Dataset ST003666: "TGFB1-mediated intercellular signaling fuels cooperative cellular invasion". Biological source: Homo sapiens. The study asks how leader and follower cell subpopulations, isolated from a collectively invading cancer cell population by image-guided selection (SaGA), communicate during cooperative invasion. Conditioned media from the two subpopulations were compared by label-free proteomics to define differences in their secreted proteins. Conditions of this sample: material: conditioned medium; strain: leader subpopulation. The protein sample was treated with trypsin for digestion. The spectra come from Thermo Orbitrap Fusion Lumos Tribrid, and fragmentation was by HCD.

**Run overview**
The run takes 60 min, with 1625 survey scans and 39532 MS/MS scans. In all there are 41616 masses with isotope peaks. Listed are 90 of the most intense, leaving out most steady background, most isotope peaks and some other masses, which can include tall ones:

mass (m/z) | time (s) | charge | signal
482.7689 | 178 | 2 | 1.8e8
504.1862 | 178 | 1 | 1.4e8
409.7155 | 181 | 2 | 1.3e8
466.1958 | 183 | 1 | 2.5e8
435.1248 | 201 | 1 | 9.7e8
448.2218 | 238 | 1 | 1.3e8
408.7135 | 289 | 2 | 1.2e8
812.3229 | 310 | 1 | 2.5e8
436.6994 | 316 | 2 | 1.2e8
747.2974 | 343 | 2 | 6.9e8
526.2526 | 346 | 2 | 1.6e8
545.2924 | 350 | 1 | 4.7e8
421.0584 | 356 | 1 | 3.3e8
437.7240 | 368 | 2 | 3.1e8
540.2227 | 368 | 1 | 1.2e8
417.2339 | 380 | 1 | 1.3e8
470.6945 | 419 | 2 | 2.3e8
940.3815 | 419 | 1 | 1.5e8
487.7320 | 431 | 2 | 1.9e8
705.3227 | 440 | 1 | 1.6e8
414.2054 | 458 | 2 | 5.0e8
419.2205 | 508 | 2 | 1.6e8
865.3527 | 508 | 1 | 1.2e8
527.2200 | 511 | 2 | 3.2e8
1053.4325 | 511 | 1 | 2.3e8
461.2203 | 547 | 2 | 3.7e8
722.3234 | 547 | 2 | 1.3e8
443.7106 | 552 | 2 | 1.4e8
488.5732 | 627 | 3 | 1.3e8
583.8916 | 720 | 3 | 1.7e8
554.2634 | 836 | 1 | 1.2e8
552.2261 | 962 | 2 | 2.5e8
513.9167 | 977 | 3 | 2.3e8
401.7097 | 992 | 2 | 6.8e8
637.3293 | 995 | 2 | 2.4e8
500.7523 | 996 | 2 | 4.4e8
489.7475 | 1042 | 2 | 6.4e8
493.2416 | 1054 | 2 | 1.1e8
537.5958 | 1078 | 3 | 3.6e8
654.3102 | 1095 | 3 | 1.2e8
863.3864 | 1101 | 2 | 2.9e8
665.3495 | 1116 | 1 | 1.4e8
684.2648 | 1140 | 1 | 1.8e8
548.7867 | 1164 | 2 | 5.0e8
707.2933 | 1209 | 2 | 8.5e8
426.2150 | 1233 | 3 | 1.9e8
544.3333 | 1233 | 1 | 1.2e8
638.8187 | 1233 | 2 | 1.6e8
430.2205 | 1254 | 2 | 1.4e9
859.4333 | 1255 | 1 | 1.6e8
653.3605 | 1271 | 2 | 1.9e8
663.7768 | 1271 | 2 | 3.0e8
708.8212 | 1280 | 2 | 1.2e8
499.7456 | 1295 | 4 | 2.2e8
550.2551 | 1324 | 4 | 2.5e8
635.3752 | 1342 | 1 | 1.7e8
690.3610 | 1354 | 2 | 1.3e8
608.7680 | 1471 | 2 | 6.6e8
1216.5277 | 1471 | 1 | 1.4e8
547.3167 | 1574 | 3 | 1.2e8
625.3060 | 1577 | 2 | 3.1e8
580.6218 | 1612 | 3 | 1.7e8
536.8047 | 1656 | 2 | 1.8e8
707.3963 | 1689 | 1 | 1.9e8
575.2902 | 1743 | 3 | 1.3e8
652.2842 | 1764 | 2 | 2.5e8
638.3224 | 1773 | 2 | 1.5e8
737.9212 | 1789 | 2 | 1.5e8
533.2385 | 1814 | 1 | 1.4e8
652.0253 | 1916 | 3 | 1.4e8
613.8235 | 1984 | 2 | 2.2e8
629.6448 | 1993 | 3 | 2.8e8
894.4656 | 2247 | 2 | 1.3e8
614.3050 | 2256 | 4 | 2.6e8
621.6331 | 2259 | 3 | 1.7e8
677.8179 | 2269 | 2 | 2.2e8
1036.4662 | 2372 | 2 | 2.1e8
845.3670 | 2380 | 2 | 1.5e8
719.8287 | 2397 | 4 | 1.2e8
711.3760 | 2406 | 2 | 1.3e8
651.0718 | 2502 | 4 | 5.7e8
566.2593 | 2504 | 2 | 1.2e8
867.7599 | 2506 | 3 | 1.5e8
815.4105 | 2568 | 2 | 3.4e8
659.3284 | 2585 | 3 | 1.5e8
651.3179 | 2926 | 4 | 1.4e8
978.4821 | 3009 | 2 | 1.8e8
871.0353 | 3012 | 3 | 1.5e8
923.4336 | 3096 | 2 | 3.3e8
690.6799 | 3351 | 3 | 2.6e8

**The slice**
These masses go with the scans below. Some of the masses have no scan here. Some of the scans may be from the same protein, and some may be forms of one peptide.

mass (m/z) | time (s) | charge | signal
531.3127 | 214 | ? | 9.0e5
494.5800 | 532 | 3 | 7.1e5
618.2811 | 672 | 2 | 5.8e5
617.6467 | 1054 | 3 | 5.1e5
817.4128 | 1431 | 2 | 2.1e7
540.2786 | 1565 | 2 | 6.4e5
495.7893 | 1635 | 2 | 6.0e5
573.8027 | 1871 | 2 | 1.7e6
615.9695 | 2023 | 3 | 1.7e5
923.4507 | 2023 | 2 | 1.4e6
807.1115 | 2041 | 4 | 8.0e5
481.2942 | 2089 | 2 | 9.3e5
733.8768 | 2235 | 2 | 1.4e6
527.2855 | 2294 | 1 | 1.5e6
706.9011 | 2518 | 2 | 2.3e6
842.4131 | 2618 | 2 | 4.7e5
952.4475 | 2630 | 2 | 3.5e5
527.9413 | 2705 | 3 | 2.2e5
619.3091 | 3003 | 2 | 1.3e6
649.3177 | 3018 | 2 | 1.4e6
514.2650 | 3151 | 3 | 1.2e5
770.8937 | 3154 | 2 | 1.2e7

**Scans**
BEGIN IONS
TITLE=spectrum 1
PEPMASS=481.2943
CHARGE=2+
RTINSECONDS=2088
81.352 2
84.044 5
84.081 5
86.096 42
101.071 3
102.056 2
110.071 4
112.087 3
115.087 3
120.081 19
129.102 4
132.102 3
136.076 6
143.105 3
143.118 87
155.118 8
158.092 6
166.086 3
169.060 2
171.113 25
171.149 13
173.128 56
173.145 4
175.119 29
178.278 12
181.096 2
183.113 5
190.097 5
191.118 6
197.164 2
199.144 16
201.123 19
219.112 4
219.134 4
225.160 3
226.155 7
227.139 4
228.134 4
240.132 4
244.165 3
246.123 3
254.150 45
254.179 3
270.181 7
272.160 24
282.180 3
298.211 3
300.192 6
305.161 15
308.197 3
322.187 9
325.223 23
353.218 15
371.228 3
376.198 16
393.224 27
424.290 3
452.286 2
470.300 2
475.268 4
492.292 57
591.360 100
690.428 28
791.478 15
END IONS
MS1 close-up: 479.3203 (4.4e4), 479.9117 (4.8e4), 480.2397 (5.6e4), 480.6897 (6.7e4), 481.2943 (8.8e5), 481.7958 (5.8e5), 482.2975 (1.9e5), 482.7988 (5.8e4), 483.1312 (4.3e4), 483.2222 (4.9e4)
Putative peptide: GLTVVVAFR
Reliability: secure
Protein: Farnesyl pyrophosphate synthase (FDPS, P14324)
Interpreted peaks: 86.096 [Imm-L/I], 112.087 [Imm-R-NH3], 120.081 [Imm-F], 143.118 [a2], 158.092 [y1-NH3], 171.113 [b2], 171.149 [int VV-CO], 173.128 [int TV-CO], 175.119 [y1], 183.113 [int TV-H2O], 191.118 [int AF-CO], 199.144 [int VV], 201.123 [int TV], 219.112 [int AF], 244.165 [a3], 254.150 [b3-H2O], 270.181 [int VVA], 272.160 [b3], 282.180 [int TVV-H2O], 298.211 [int VVV], 300.192 [int TVV], 305.161 [y2-NH3], 322.187 [y2], 353.218 [b4-H2O], 371.228 [b4], 376.198 [y3-NH3], 393.224 [y3], 452.286 [b5-H2O], 470.300 [b5], 475.268 [y4-NH3], 492.292 [y4], 591.360 [y5], 690.428 [y6], 791.478 [y7]

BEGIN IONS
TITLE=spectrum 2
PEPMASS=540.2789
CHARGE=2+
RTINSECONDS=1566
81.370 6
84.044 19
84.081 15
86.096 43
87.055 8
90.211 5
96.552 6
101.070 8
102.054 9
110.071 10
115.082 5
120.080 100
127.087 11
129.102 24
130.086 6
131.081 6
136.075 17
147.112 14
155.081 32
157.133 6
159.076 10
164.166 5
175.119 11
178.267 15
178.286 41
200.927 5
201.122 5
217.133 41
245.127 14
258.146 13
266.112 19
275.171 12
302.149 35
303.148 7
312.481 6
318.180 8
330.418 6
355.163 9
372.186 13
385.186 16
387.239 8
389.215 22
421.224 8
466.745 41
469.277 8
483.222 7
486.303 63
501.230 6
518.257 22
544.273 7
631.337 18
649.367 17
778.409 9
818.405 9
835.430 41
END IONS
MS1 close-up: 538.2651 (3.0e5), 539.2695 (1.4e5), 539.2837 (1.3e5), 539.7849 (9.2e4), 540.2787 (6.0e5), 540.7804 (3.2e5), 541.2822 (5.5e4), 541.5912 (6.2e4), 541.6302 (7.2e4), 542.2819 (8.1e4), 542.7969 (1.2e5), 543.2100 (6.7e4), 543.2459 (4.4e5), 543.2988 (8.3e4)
Putative peptide: FPGFLENQK
Reliability: secure
Protein: Protein S100-A10 (S100A10, P60903)
Interpreted peaks: 84.044 [Imm-E-H2O], 84.081 [Imm-K-NH3], 86.096 [Imm-L/I], 87.055 [Imm-N], 101.070 [Imm-Q], 102.054 [Imm-E], 120.080 [Imm-F], 127.087 [int PG-CO], 129.102 [y1-H2O], 130.086 [y1-NH3], 147.112 [y1], 155.081 [int PG], 217.133 [a2], 245.127 [b2], 258.146 [y2-NH3], 275.171 [y2], 302.149 [b3], 318.180 [int GFL], 372.186 [y3-NH3], 389.215 [y3], 466.745 [y8^2], 501.230 [y4-NH3], 518.257 [y4], 544.273 [int PGFLE], 631.337 [y5], 778.409 [y6], 818.405 [y7-NH3], 835.430 [y7]

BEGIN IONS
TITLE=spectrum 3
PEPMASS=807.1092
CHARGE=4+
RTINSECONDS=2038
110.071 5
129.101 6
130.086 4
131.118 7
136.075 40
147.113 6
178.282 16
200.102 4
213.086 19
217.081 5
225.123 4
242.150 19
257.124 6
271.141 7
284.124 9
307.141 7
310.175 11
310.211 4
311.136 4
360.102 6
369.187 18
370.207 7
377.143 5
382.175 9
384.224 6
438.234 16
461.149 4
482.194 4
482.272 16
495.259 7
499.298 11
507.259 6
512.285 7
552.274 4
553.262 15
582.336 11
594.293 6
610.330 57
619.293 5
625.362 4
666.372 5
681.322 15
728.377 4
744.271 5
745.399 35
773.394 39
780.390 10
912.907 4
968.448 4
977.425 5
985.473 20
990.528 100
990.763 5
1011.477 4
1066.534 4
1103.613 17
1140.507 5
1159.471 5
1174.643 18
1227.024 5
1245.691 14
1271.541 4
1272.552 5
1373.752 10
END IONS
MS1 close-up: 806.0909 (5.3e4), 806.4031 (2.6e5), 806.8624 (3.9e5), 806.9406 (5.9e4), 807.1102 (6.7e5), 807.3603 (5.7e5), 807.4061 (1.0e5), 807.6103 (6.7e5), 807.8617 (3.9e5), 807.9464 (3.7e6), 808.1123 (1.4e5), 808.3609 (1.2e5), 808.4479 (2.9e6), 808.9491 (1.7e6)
Putative peptide: RPDIQYPDATDEDITSHMESEELN[+0.9840]GAYK
Reliability: secure
Protein: Osteopontin (SPP1, P10451)
Interpreted peaks: 110.071 [Imm-H], 129.101 [y1-H2O], 130.086 [y1-NH3], 136.075 [Imm-Y], 147.113 [y1], 284.124 [int PDA], 310.175 [y2], 360.102 [int DED], 369.187 [b3], 438.234 [y4], 461.149 [int TDED], 482.272 [b4], 553.262 [y5], 582.336 [a5], 610.330 [b5], 745.399 [a6], 773.394 [b6], 912.907 [y16^2], 968.448 [b8-NH3], 977.425 [y17^2], 985.473 [b8], 1140.507 [y10], 1227.024 [y22^2], 1271.541 [y11], 1272.552 [y11 iso1]

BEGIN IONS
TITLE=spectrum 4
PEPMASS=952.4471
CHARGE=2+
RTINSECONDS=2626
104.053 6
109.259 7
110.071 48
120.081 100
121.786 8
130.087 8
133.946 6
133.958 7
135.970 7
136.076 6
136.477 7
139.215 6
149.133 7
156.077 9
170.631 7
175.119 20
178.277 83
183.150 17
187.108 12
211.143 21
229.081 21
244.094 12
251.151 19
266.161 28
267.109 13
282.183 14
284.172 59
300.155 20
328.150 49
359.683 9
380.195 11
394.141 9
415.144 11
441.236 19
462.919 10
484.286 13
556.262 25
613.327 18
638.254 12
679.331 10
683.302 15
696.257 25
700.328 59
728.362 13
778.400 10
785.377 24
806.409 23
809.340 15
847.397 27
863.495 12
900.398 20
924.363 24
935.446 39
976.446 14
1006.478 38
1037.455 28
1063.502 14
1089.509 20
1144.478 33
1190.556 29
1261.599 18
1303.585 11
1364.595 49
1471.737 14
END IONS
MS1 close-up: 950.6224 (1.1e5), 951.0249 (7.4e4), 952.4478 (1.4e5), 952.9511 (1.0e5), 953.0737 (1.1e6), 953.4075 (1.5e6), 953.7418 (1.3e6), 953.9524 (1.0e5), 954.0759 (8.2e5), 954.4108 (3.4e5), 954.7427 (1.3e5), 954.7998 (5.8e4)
Putative peptide: EDSTPLATLEFPPSEDR
Reliability: secure
Protein: Receptor-type tyrosine-protein phosphatase S (PTPRS, Q13332)
Interpreted peaks: 120.081 [Imm-F], 175.119 [y1], 282.183 [int PLA], 415.144 [b4-H2O], 679.331 [y12-NH3^2], 683.302 [y6-NH3], 700.328 [y6], 778.400 [y14-NH3^2], 847.397 [y7], 976.446 [y8], 1089.509 [y9], 1190.556 [y10], 1261.599 [y11], 1471.737 [y13]

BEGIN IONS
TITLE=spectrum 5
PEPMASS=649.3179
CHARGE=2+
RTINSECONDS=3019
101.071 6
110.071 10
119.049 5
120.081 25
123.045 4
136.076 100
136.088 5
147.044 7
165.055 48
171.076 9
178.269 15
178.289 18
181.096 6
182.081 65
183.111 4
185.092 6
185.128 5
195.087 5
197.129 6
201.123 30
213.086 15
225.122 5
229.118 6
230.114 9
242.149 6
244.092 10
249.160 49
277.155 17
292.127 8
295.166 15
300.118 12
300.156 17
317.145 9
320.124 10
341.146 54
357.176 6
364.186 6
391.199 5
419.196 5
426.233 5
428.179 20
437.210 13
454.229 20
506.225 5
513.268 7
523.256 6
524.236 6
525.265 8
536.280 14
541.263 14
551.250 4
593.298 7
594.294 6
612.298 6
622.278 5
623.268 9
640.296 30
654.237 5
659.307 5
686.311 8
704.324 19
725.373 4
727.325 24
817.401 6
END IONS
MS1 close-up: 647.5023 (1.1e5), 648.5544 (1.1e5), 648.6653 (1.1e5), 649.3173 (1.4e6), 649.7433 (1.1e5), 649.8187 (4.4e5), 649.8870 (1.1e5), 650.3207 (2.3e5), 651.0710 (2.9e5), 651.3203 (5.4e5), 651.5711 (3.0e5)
Putative peptide: YISPDQLADLY
Reliability: secure
Protein: Alpha-enolase (ENO1, P06733)
Interpreted peaks: 101.071 [Imm-Q], 136.076 [Imm-Y], 182.081 [y1], 249.160 [a2], 277.155 [b2], 295.166 [y2], 300.118 [int SPD], 300.156 [int LAD], 341.146 [int PDQ], 357.176 [int DQL], 364.186 [b3], 428.179 [int SPDQ], 454.229 [int PDQL], 525.265 [int PDQLA], 640.296 [int PDQLAD], 686.311 [b6-H2O], 704.324 [b6], 817.401 [b7]

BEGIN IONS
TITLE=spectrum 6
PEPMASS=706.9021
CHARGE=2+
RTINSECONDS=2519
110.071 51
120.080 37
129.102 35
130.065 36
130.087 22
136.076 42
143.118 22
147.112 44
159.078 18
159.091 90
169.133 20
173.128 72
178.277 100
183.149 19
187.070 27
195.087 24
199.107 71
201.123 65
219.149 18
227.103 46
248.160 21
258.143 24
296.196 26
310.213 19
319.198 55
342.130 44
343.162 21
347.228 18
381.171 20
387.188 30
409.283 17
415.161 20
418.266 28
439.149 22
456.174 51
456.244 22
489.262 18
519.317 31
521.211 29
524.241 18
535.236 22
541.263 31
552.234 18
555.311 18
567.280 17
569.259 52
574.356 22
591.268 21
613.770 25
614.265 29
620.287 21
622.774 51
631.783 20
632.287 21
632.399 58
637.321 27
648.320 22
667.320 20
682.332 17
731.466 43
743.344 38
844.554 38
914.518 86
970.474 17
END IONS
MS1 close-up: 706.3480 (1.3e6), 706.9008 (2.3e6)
Putative peptide: PEDNLLVLTVATK
Reliability: secure
Protein: Procollagen-lysine,2-oxoglutarate 5-dioxygenase 1 (PLOD1, Q02809)
Interpreted peaks: 129.102 [y1-H2O], 130.087 [y1-NH3], 147.112 [y1], 199.107 [a2], 227.103 [b2], 248.160 [y2], 319.198 [y3], 342.130 [b3], 343.162 [int DNL], 418.266 [y4], 439.149 [b4-NH3], 456.174 [b4], 456.244 [int DNLL], 519.317 [y5], 541.263 [a5], 552.234 [b5-NH3], 569.259 [b5], 632.399 [y6], 682.332 [b6], 731.466 [y7], 844.554 [y8]

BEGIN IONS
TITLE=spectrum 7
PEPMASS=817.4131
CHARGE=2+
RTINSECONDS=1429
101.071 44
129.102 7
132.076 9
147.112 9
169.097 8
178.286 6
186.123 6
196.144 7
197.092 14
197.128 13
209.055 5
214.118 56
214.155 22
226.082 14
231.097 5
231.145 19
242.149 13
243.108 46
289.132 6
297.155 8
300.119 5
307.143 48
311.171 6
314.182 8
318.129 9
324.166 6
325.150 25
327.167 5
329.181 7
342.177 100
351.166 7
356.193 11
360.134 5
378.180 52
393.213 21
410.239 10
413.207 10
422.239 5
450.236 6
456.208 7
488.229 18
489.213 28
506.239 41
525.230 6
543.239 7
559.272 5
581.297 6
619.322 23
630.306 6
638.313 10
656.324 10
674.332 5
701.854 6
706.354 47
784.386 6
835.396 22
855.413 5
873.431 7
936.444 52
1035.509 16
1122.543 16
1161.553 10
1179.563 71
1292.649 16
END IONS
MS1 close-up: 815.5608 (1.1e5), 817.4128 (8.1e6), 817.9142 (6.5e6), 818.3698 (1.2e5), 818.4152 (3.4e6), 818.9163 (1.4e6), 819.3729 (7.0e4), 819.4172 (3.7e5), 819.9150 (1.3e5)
Putative peptide: VNQIGSVTESLQAC[+57.0215]K
Reliability: favoured
Other candidates: VNQIGSVTESIQAC[+57.0215]K (outside chance)
Leucine and isoleucine cannot be told apart here.
Protein: Alpha-enolase (ENO1, P06733) (or a close relative)
Interpreted peaks (best match): 101.071 [Imm-Q], 129.102 [y1-H2O], 147.112 [y1], 186.123 [a2], 197.092 [b2-NH3], 214.118 [b2], 214.155 [int QI-CO], 231.097 [int TE], 242.149 [int QI], 243.108 [int NQ], 289.132 [y2-H2O], 300.119 [int TES-H2O], 307.143 [y2], 311.171 [int SLQ-H2O], 314.182 [a3], 318.129 [int TES], 324.166 [b3-H2O], 325.150 [b3-NH3], 329.181 [int SLQ], 342.177 [b3], 356.193 [int NQI], 360.134 [int QAC[+57.0215]], 378.180 [y3], 488.229 [y4-H2O], 489.213 [y4-NH3], 506.239 [y4], 581.297 [b6-H2O], 619.322 [y5], 638.313 [y12-NH3^2], 701.854 [y13-H2O^2], 706.354 [y6], 835.396 [y7], 936.444 [y8], 1035.509 [y9], 1122.543 [y10], 1161.553 [y11-H2O], 1179.563 [y11], 1292.649 [y12]

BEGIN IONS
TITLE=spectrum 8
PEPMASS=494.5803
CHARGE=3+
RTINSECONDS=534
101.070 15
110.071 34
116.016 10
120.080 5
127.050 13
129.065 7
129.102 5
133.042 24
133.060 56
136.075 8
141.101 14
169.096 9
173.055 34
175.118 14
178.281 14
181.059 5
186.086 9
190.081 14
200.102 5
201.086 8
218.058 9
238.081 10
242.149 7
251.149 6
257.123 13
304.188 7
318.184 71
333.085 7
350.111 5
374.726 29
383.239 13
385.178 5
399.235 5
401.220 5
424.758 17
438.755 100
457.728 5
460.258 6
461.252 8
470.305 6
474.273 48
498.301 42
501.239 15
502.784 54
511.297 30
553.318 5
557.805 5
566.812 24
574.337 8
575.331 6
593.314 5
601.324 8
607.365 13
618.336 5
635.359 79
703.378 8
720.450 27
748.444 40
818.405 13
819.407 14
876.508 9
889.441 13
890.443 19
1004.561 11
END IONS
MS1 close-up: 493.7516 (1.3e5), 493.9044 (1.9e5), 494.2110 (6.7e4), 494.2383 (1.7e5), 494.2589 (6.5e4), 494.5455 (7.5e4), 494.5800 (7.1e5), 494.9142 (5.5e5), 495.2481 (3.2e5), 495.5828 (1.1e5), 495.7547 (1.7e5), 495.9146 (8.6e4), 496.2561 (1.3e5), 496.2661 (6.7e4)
Putative peptide: REIVHIQAGQC[+57.0215]GN
Reliability: uncertain
Other candidates: REIVHLQAGQC[+57.0215]GN (uncertain)
Leucine and isoleucine cannot be told apart here.
Protein: Tubulin beta chain (TUBB, P07437) (or a close relative)
Interpreted peaks (best match): 101.070 [Imm-Q], 110.071 [Imm-H], 129.065 [int AG], 133.042 [Imm-C(cam)], 133.060 [y1], 173.055 [y2-NH3], 186.086 [int GQ], 190.081 [y2], 200.102 [int QA], 218.058 [int C[+57.0215]G], 242.149 [int IQ], 251.149 [int HI], 257.123 [int QAG], 318.184 [b5^2], 333.085 [y3-NH3], 350.111 [y3], 374.726 [b6^2], 385.178 [int QAGQ], 399.235 [b3], 438.755 [b7^2], 470.305 [a4], 474.273 [b8^2], 498.301 [b4], 502.784 [b9^2], 557.805 [b10-H2O^2], 566.812 [b10^2], 607.365 [a5], 618.336 [b5-NH3], 635.359 [b5], 720.450 [a6], 748.444 [b6], 876.508 [b7], 1004.561 [b9]

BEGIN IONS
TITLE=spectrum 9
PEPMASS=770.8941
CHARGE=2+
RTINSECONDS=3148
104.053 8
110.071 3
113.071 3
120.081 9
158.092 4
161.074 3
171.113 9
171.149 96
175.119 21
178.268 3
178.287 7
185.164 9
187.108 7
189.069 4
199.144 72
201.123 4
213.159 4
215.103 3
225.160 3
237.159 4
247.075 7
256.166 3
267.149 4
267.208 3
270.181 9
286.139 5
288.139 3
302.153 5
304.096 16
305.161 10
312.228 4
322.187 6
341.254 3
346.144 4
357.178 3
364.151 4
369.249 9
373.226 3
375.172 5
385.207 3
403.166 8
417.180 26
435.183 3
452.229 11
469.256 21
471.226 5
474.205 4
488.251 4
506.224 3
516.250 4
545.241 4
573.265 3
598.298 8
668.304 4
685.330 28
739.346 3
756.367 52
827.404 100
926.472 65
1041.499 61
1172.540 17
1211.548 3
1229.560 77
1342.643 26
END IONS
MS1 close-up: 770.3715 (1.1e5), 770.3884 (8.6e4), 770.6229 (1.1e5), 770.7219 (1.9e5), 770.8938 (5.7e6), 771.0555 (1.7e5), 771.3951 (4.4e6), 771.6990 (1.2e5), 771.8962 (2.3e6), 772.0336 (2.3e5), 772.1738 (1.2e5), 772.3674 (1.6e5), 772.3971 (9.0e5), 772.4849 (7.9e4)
Putative peptide: VVIGMDVAASEFFR
Reliability: secure
Protein: Alpha-enolase (ENO1, P06733)
Interpreted peaks: 104.053 [Imm-M], 120.081 [Imm-F], 158.092 [y1-NH3], 161.074 [int GM-CO], 171.113 [int IG], 171.149 [a2], 175.119 [y1], 185.164 [int VI-CO], 187.108 [int DV-CO], 189.069 [int GM], 199.144 [b2], 213.159 [int VI], 215.103 [int DV], 247.075 [int MD], 270.181 [int VIG], 286.139 [int DVA], 302.153 [int IGM], 304.096 [int GMD], 305.161 [y2-NH3], 312.228 [b3], 322.187 [y2], 341.254 [a4], 346.144 [int MDV], 357.178 [int DVAA], 364.151 [int SEF], 369.249 [b4], 403.166 [int GMDV], 417.180 [int IGMD], 452.229 [y3-NH3], 469.256 [y3], 598.298 [y4], 668.304 [y5-NH3], 685.330 [y5], 739.346 [y6-NH3], 756.367 [y6], 827.404 [y7], 926.472 [y8], 1041.499 [y9], 1172.540 [y10], 1211.548 [y11-H2O], 1229.560 [y11], 1342.643 [y12]

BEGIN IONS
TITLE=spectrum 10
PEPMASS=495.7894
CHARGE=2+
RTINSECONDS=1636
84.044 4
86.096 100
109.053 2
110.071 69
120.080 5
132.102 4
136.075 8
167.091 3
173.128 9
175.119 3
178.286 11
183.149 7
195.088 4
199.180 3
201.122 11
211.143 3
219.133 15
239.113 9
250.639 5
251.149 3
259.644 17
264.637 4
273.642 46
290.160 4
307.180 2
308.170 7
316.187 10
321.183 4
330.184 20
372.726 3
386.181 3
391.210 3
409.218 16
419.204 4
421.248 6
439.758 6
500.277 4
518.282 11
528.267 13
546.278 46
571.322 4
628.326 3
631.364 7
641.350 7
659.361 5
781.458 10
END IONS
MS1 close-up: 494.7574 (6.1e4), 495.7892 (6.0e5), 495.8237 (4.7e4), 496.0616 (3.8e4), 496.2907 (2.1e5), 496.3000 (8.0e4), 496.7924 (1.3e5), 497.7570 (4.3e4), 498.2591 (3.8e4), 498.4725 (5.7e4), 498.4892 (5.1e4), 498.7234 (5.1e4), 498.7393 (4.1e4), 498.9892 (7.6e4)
Putative peptide: HTLGHLLSL
Reliability: secure
Protein: Procollagen-lysine,2-oxoglutarate 5-dioxygenase 1 (PLOD1, Q02809)
Interpreted peaks: 86.096 [Imm-L/I], 110.071 [Imm-H], 132.102 [y1], 167.091 [int GH-CO], 195.088 [int GH], 201.122 [y2-H2O], 219.133 [y2], 239.113 [b2], 251.149 [int HL], 264.637 [b5-H2O^2], 273.642 [b5^2], 308.170 [int LGH], 330.184 [b6^2], 391.210 [b4-H2O], 409.218 [b4], 518.282 [a5], 528.267 [b5-H2O], 546.278 [b5], 631.364 [a6], 641.350 [b6-H2O], 659.361 [b6]

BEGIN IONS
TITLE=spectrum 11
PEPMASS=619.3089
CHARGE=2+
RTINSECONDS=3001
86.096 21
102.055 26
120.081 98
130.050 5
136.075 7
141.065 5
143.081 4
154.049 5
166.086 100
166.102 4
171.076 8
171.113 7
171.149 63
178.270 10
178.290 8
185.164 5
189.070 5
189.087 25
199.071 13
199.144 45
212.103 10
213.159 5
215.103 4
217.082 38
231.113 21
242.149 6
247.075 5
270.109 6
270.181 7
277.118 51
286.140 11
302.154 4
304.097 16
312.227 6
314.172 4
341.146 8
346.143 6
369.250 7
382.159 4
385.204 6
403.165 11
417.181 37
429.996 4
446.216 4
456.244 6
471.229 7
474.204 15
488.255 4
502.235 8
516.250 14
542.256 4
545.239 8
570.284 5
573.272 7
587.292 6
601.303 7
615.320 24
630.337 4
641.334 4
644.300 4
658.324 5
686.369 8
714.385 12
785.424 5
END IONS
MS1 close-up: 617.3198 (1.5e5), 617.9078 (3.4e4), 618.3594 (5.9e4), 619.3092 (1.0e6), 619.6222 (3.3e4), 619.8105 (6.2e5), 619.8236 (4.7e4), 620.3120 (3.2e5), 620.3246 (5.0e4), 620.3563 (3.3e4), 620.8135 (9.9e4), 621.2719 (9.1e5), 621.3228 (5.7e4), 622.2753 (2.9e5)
Against scan 9, the neutral mass is about 303.17 Da lighter. Recurring here: that scan's b2, b3 and b4. Moved by the same mass: scan 9's y3 to 166.086 (y1 here), y5 to 382.159 (y3 here).
Putative peptide: VVIGMDVAASEF
Reliability: secure
Protein: Alpha-enolase (ENO1, P06733) (or a close relative)
Interpreted peaks: 86.096 [Imm-L/I], 102.055 [Imm-E], 120.081 [Imm-F], 143.081 [int AA], 166.086 [y1], 171.113 [int IG], 171.149 [a2], 185.164 [int VI-CO], 189.070 [int GM], 189.087 [int SE-CO], 199.071 [int SE-H2O], 199.144 [b2], 213.159 [int VI], 215.103 [int DV], 217.082 [int SE], 242.149 [int VAA], 247.075 [int MD], 270.181 [int VIG], 277.118 [y2-H2O], 286.140 [int DVA], 302.154 [int IGM], 304.097 [int GMD], 312.227 [b3], 346.143 [int MDV], 369.250 [b4], 382.159 [y3], 403.165 [int GMDV], 417.181 [int IGMD], 615.320 [b6], 714.385 [b7], 785.424 [b8]

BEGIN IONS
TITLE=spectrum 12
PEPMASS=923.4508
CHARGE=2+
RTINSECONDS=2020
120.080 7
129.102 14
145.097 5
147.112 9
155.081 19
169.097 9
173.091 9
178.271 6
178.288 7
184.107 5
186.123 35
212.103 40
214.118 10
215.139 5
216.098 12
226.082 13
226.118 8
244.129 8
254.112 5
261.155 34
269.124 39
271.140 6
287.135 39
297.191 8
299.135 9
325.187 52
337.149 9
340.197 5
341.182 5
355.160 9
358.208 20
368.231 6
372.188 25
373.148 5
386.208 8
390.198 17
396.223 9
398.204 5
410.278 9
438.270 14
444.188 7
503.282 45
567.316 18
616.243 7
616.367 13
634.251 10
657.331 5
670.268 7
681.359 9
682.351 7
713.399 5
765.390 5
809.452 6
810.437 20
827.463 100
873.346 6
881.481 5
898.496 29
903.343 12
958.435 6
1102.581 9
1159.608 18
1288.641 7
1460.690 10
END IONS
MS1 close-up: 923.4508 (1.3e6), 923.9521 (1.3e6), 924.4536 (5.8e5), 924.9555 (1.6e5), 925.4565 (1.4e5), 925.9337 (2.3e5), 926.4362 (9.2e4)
Putative peptide: ATNVGDEGGFAPNILENK
Reliability: secure
Protein: Alpha-enolase (ENO1, P06733)
Interpreted peaks: 120.080 [Imm-F], 129.102 [y1-H2O], 145.097 [a2], 147.112 [y1], 155.081 [b2-H2O], 169.097 [int AP], 173.091 [b2], 184.107 [int PN-CO], 186.123 [int NV-CO], 212.103 [int PN], 214.118 [int NV], 216.098 [int TN], 244.129 [y2-NH3], 261.155 [y2], 269.124 [b3-H2O], 271.140 [int NVG], 287.135 [b3], 325.187 [int PNI], 358.208 [a4], 372.188 [y3-H2O], 386.208 [b4], 390.198 [y3], 396.223 [int APNI], 438.270 [int PNIL], 503.282 [y4], 567.316 [int PNILE], 616.367 [y5], 670.268 [b7-NH3], 681.359 [int PNILEN], 809.452 [y7-H2O], 810.437 [y7-NH3], 827.463 [y7], 881.481 [y8-NH3], 898.496 [y8], 1102.581 [y10], 1159.608 [y11], 1288.641 [y12], 1460.690 [y14]

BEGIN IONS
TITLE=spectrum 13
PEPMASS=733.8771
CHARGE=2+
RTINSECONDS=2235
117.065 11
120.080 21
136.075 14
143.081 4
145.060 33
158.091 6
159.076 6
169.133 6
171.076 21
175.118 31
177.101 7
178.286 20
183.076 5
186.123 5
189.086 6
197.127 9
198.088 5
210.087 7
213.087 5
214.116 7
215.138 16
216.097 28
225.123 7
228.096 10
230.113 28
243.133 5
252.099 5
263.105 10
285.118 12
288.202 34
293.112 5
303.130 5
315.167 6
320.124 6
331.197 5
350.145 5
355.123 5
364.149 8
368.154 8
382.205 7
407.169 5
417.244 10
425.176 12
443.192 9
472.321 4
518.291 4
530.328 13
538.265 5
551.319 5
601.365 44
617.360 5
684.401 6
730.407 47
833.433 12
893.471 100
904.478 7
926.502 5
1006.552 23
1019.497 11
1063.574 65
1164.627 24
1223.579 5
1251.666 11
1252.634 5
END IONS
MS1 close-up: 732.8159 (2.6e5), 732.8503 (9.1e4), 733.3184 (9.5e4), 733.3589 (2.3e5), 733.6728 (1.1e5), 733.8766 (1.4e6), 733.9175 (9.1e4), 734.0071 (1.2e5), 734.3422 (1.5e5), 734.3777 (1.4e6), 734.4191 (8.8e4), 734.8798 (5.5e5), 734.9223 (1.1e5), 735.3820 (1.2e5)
Putative peptide: SGASTGIYEALELR
Reliability: secure
Protein: Alpha-enolase (ENO1, P06733) (or a close relative)
Interpreted peaks: 117.065 [a2], 136.075 [Imm-Y], 145.060 [b2], 158.091 [y1-NH3], 159.076 [int AS], 171.076 [int ST-H2O], 175.118 [y1], 189.086 [int ST], 198.088 [b3-H2O], 215.138 [int LE-CO], 216.097 [b3], 225.123 [int LE-H2O], 243.133 [int LE], 285.118 [b4-H2O], 288.202 [y2], 293.112 [int YE], 303.130 [b4], 364.149 [int YEA], 417.244 [y3], 443.192 [b6-H2O], 530.328 [y4], 601.365 [y5], 730.407 [y6], 893.471 [y7], 1006.552 [y8], 1063.574 [y9], 1164.627 [y10]

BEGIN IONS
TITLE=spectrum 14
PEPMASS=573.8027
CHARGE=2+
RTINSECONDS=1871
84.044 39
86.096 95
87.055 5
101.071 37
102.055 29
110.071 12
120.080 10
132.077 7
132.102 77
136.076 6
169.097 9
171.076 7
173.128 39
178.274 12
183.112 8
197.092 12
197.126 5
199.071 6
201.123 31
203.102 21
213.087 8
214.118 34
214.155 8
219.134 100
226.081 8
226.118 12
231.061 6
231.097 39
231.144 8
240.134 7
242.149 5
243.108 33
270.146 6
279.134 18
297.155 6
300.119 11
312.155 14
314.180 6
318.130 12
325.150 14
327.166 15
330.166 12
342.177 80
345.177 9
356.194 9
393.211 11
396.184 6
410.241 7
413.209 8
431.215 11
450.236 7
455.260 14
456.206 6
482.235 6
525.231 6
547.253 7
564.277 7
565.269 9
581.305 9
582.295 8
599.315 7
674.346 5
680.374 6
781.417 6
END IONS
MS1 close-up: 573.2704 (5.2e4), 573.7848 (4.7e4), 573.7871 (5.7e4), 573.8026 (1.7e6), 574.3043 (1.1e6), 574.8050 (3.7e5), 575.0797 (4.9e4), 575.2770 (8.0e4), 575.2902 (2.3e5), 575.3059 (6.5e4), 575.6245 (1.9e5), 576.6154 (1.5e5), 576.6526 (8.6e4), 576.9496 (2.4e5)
Putative peptide: VNQIGSVTESI
Reliability: uncertain
Other candidates: VNQIGSVTESL (uncertain)
Leucine and isoleucine cannot be told apart here.
Protein: Alpha-enolase (ENO1, P06733) (or a close relative)
Interpreted peaks (best match): 84.044 [Imm-E-H2O], 86.096 [Imm-L/I], 87.055 [Imm-N], 101.071 [Imm-Q], 102.055 [Imm-E], 132.102 [y1], 197.092 [b2-NH3], 201.123 [y2-H2O], 203.102 [int TE-CO], 213.087 [int TE-H2O], 214.118 [b2], 214.155 [int QI-CO], 219.134 [y2], 231.097 [int TE], 242.149 [int QI], 243.108 [int NQ], 300.119 [int TES-H2O], 314.180 [a3], 318.130 [int TES], 325.150 [b3-NH3], 330.166 [y3-H2O], 342.177 [b3], 345.177 [int GSVT], 356.194 [int NQI], 431.215 [y4-H2O], 455.260 [b4], 581.305 [b6-H2O], 599.315 [b6], 680.374 [b7-H2O], 781.417 [b8-H2O]

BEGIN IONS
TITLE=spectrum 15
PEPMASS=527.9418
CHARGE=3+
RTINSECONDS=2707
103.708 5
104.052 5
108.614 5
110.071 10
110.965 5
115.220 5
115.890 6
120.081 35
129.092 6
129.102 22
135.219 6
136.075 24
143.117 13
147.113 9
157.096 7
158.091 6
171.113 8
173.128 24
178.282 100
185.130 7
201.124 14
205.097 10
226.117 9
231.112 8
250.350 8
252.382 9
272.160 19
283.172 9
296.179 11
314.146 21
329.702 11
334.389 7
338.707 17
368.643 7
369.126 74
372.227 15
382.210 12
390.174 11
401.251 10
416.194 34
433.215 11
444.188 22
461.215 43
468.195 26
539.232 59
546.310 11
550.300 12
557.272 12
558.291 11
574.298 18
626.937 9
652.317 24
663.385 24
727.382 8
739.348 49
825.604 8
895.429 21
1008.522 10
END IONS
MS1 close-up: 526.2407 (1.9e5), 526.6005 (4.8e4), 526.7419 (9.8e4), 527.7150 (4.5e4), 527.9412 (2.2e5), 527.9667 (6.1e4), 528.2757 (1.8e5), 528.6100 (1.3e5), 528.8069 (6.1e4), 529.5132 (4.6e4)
Putative peptide: FGANAILGVSLAVC[+119.0041]K
Reliability: probable
Protein: Alpha-enolase (ENO1, P06733) (or a close relative)
Interpreted peaks: 120.081 [Imm-F], 129.102 [y1-H2O], 143.117 [int LG-CO], 147.113 [y1], 157.096 [int GV], 171.113 [int LG], 173.128 [int SL-CO], 185.130 [int AI], 201.124 [int SL], 205.097 [b2], 272.160 [int SLA], 314.146 [int GANA], 369.126 [y2], 390.174 [b4], 444.188 [b5-NH3], 461.215 [b5], 468.195 [y3], 539.232 [y4], 557.272 [b6-NH3], 574.298 [b6], 652.317 [y5], 727.382 [b8-NH3], 739.348 [y6], 1008.522 [y9]

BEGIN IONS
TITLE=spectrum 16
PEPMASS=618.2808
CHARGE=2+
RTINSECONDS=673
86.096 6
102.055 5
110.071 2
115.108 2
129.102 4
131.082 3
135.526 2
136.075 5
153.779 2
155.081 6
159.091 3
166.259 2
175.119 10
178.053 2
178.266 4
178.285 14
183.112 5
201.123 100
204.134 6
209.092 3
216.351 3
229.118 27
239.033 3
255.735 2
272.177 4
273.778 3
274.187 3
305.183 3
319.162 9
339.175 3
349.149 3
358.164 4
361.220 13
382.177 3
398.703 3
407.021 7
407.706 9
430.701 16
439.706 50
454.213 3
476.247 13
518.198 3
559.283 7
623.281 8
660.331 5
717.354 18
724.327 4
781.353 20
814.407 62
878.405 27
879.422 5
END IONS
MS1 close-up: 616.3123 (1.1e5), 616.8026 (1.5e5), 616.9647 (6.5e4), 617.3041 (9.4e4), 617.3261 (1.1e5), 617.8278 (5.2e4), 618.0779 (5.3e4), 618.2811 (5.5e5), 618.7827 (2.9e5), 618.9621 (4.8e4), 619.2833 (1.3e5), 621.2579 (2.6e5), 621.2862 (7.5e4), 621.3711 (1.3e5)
Putative peptide: DLEPGTM[+15.9949]DSVR
Reliability: secure
Protein: Tubulin beta chain (TUBB, P07437) (or a close relative)
Interpreted peaks: 86.096 [Imm-L/I], 102.055 [Imm-E], 155.081 [int PG], 175.119 [y1], 201.123 [a2], 229.118 [b2], 274.187 [y2], 358.164 [b3], 361.220 [y3], 382.177 [y7-H2O^2], 407.706 [y8-CH4SO^2], 430.701 [y8-H2O^2], 439.706 [y8^2], 476.247 [y4], 559.283 [y5-CH4SO], 623.281 [y5], 660.331 [y6-CH4SO], 717.354 [y7-CH4SO], 724.327 [y6], 781.353 [y7], 814.407 [y8-CH4SO], 878.405 [y8]

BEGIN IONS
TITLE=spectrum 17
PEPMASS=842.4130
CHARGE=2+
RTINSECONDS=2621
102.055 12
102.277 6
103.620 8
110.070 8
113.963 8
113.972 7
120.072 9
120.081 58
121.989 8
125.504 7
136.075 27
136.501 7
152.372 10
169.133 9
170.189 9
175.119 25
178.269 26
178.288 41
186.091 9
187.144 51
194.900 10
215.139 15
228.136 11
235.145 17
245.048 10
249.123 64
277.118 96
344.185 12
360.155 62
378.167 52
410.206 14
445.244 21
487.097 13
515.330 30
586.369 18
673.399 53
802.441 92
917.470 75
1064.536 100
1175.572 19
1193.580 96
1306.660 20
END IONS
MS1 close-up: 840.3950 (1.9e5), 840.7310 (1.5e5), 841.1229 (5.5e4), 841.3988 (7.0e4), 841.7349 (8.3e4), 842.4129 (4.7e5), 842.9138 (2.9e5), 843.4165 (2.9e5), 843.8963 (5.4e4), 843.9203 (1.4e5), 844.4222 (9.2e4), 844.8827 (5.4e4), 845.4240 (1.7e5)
Putative peptide: FETIEFDESAGAVLR
Reliability: secure
Protein: Receptor-type tyrosine-protein phosphatase S (PTPRS, Q13332)
Interpreted peaks: 102.055 [Imm-E], 120.081 [Imm-F], 175.119 [y1], 187.144 [int TI-CO], 215.139 [int TI], 228.136 [int GAV], 249.123 [a2], 277.118 [b2], 360.155 [b3-H2O], 378.167 [b3], 515.330 [y5], 586.369 [y6], 673.399 [y7], 802.441 [y8], 917.470 [y9], 1064.536 [y10], 1175.572 [y11-H2O], 1193.580 [y11], 1306.660 [y12]

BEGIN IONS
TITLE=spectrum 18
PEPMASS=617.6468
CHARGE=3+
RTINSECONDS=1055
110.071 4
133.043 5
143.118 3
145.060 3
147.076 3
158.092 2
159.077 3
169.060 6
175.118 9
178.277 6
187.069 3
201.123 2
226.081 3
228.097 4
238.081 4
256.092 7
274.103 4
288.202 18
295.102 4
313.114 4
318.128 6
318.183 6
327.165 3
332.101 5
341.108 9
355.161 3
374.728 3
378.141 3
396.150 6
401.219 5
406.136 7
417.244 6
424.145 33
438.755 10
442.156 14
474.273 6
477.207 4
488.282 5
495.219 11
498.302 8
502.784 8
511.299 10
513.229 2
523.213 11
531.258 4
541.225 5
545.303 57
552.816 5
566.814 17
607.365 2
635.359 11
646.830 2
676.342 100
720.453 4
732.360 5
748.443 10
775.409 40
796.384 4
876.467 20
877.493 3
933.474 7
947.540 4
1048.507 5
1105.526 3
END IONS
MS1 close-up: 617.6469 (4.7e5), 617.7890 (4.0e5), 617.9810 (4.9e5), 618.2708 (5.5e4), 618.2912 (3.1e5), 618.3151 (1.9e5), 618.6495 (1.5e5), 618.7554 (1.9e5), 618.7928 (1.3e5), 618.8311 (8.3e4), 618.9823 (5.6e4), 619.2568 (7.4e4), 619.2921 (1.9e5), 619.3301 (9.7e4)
Putative peptide: REIVHIQAGQC[+57.0215]GNQIGA
Reliability: uncertain
Other candidates: REIVHLQAGQC[+57.0215]GNQIGA (uncertain)
Leucine and isoleucine cannot be told apart here.
Protein: Tubulin beta chain (TUBB, P07437) (or a close relative)
Interpreted peaks (best match): 110.071 [Imm-H], 133.043 [Imm-C(cam)], 147.076 [y2], 318.183 [b5^2], 374.728 [b6^2], 438.755 [b7^2], 474.273 [b8^2], 498.302 [b4], 502.784 [b9^2], 566.814 [b10^2], 607.365 [a5], 635.359 [b5], 646.830 [b11^2], 720.453 [a6], 732.360 [b13^2], 748.443 [b6], 796.384 [b14^2], 947.540 [b8]

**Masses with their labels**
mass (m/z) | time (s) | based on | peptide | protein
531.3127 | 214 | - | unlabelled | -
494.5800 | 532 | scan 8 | REIVHIQAGQC[+57.0215]GN (I or L uncertain) | TUBB (or a close relative)
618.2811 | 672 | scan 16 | DLEPGTM[+15.9949]DSVR | TUBB (or a close relative)
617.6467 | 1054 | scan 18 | REIVHIQAGQC[+57.0215]GNQIGA (I or L uncertain) | TUBB (or a close relative)
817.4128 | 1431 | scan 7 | VNQIGSVTESLQAC[+57.0215]K (I or L uncertain) | ENO1 (or a close relative)
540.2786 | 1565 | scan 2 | FPGFLENQK | S100A10
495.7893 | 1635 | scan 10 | HTLGHLLSL | PLOD1
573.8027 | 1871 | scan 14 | VNQIGSVTESI (I or L uncertain) | ENO1 (or a close relative)
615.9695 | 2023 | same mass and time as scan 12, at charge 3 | ATNVGDEGGFAPNILENK | ENO1
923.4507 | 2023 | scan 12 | ATNVGDEGGFAPNILENK | ENO1
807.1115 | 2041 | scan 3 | RPDIQYPDATDEDITSHMESEELN[+0.9840]GAYK | SPP1
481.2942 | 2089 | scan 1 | GLTVVVAFR | FDPS
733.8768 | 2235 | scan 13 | SGASTGIYEALELR | ENO1 (or a close relative)
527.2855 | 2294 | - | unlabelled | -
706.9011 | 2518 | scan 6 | PEDNLLVLTVATK | PLOD1
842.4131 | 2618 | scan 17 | FETIEFDESAGAVLR | PTPRS
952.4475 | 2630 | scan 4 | EDSTPLATLEFPPSEDR | PTPRS
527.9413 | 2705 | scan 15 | FGANAILGVSLAVC[+119.0041]K | ENO1 (or a close relative)
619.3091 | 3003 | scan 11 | VVIGMDVAASEF | ENO1 (or a close relative)
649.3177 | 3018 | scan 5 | YISPDQLADLY | ENO1
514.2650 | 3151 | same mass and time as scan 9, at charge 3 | VVIGMDVAASEFFR | ENO1
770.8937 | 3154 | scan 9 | VVIGMDVAASEFFR | ENO1

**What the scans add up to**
- Scans 4 and 17: 2 peptides of Receptor-type tyrosine-protein phosphatase S (PTPRS, Q13332). These scans cover residues 78-92 and 873-889 of its 1948 residues.
- Scans 5, 7, 9, 11, 12, 13, 14 and 15: 8 peptides of Alpha-enolase (ENO1, P06733). These scans cover residues 37-50, 106-120, 204-221, 240-253, 270-280 and 344-358 of its 434 residues. 5 of the peptides could also come from a close relative.
- Scans 6 and 10: 2 peptides of Procollagen-lysine,2-oxoglutarate 5-dioxygenase 1 (PLOD1, Q02809). These scans cover residues 24-36 and 500-508 of its 727 residues.
- Scans 8, 16 and 18: 3 peptides of Tubulin beta chain (TUBB, P07437). These scans cover residues 2-18 and 67-77 of its 444 residues. Each could also come from a close relative.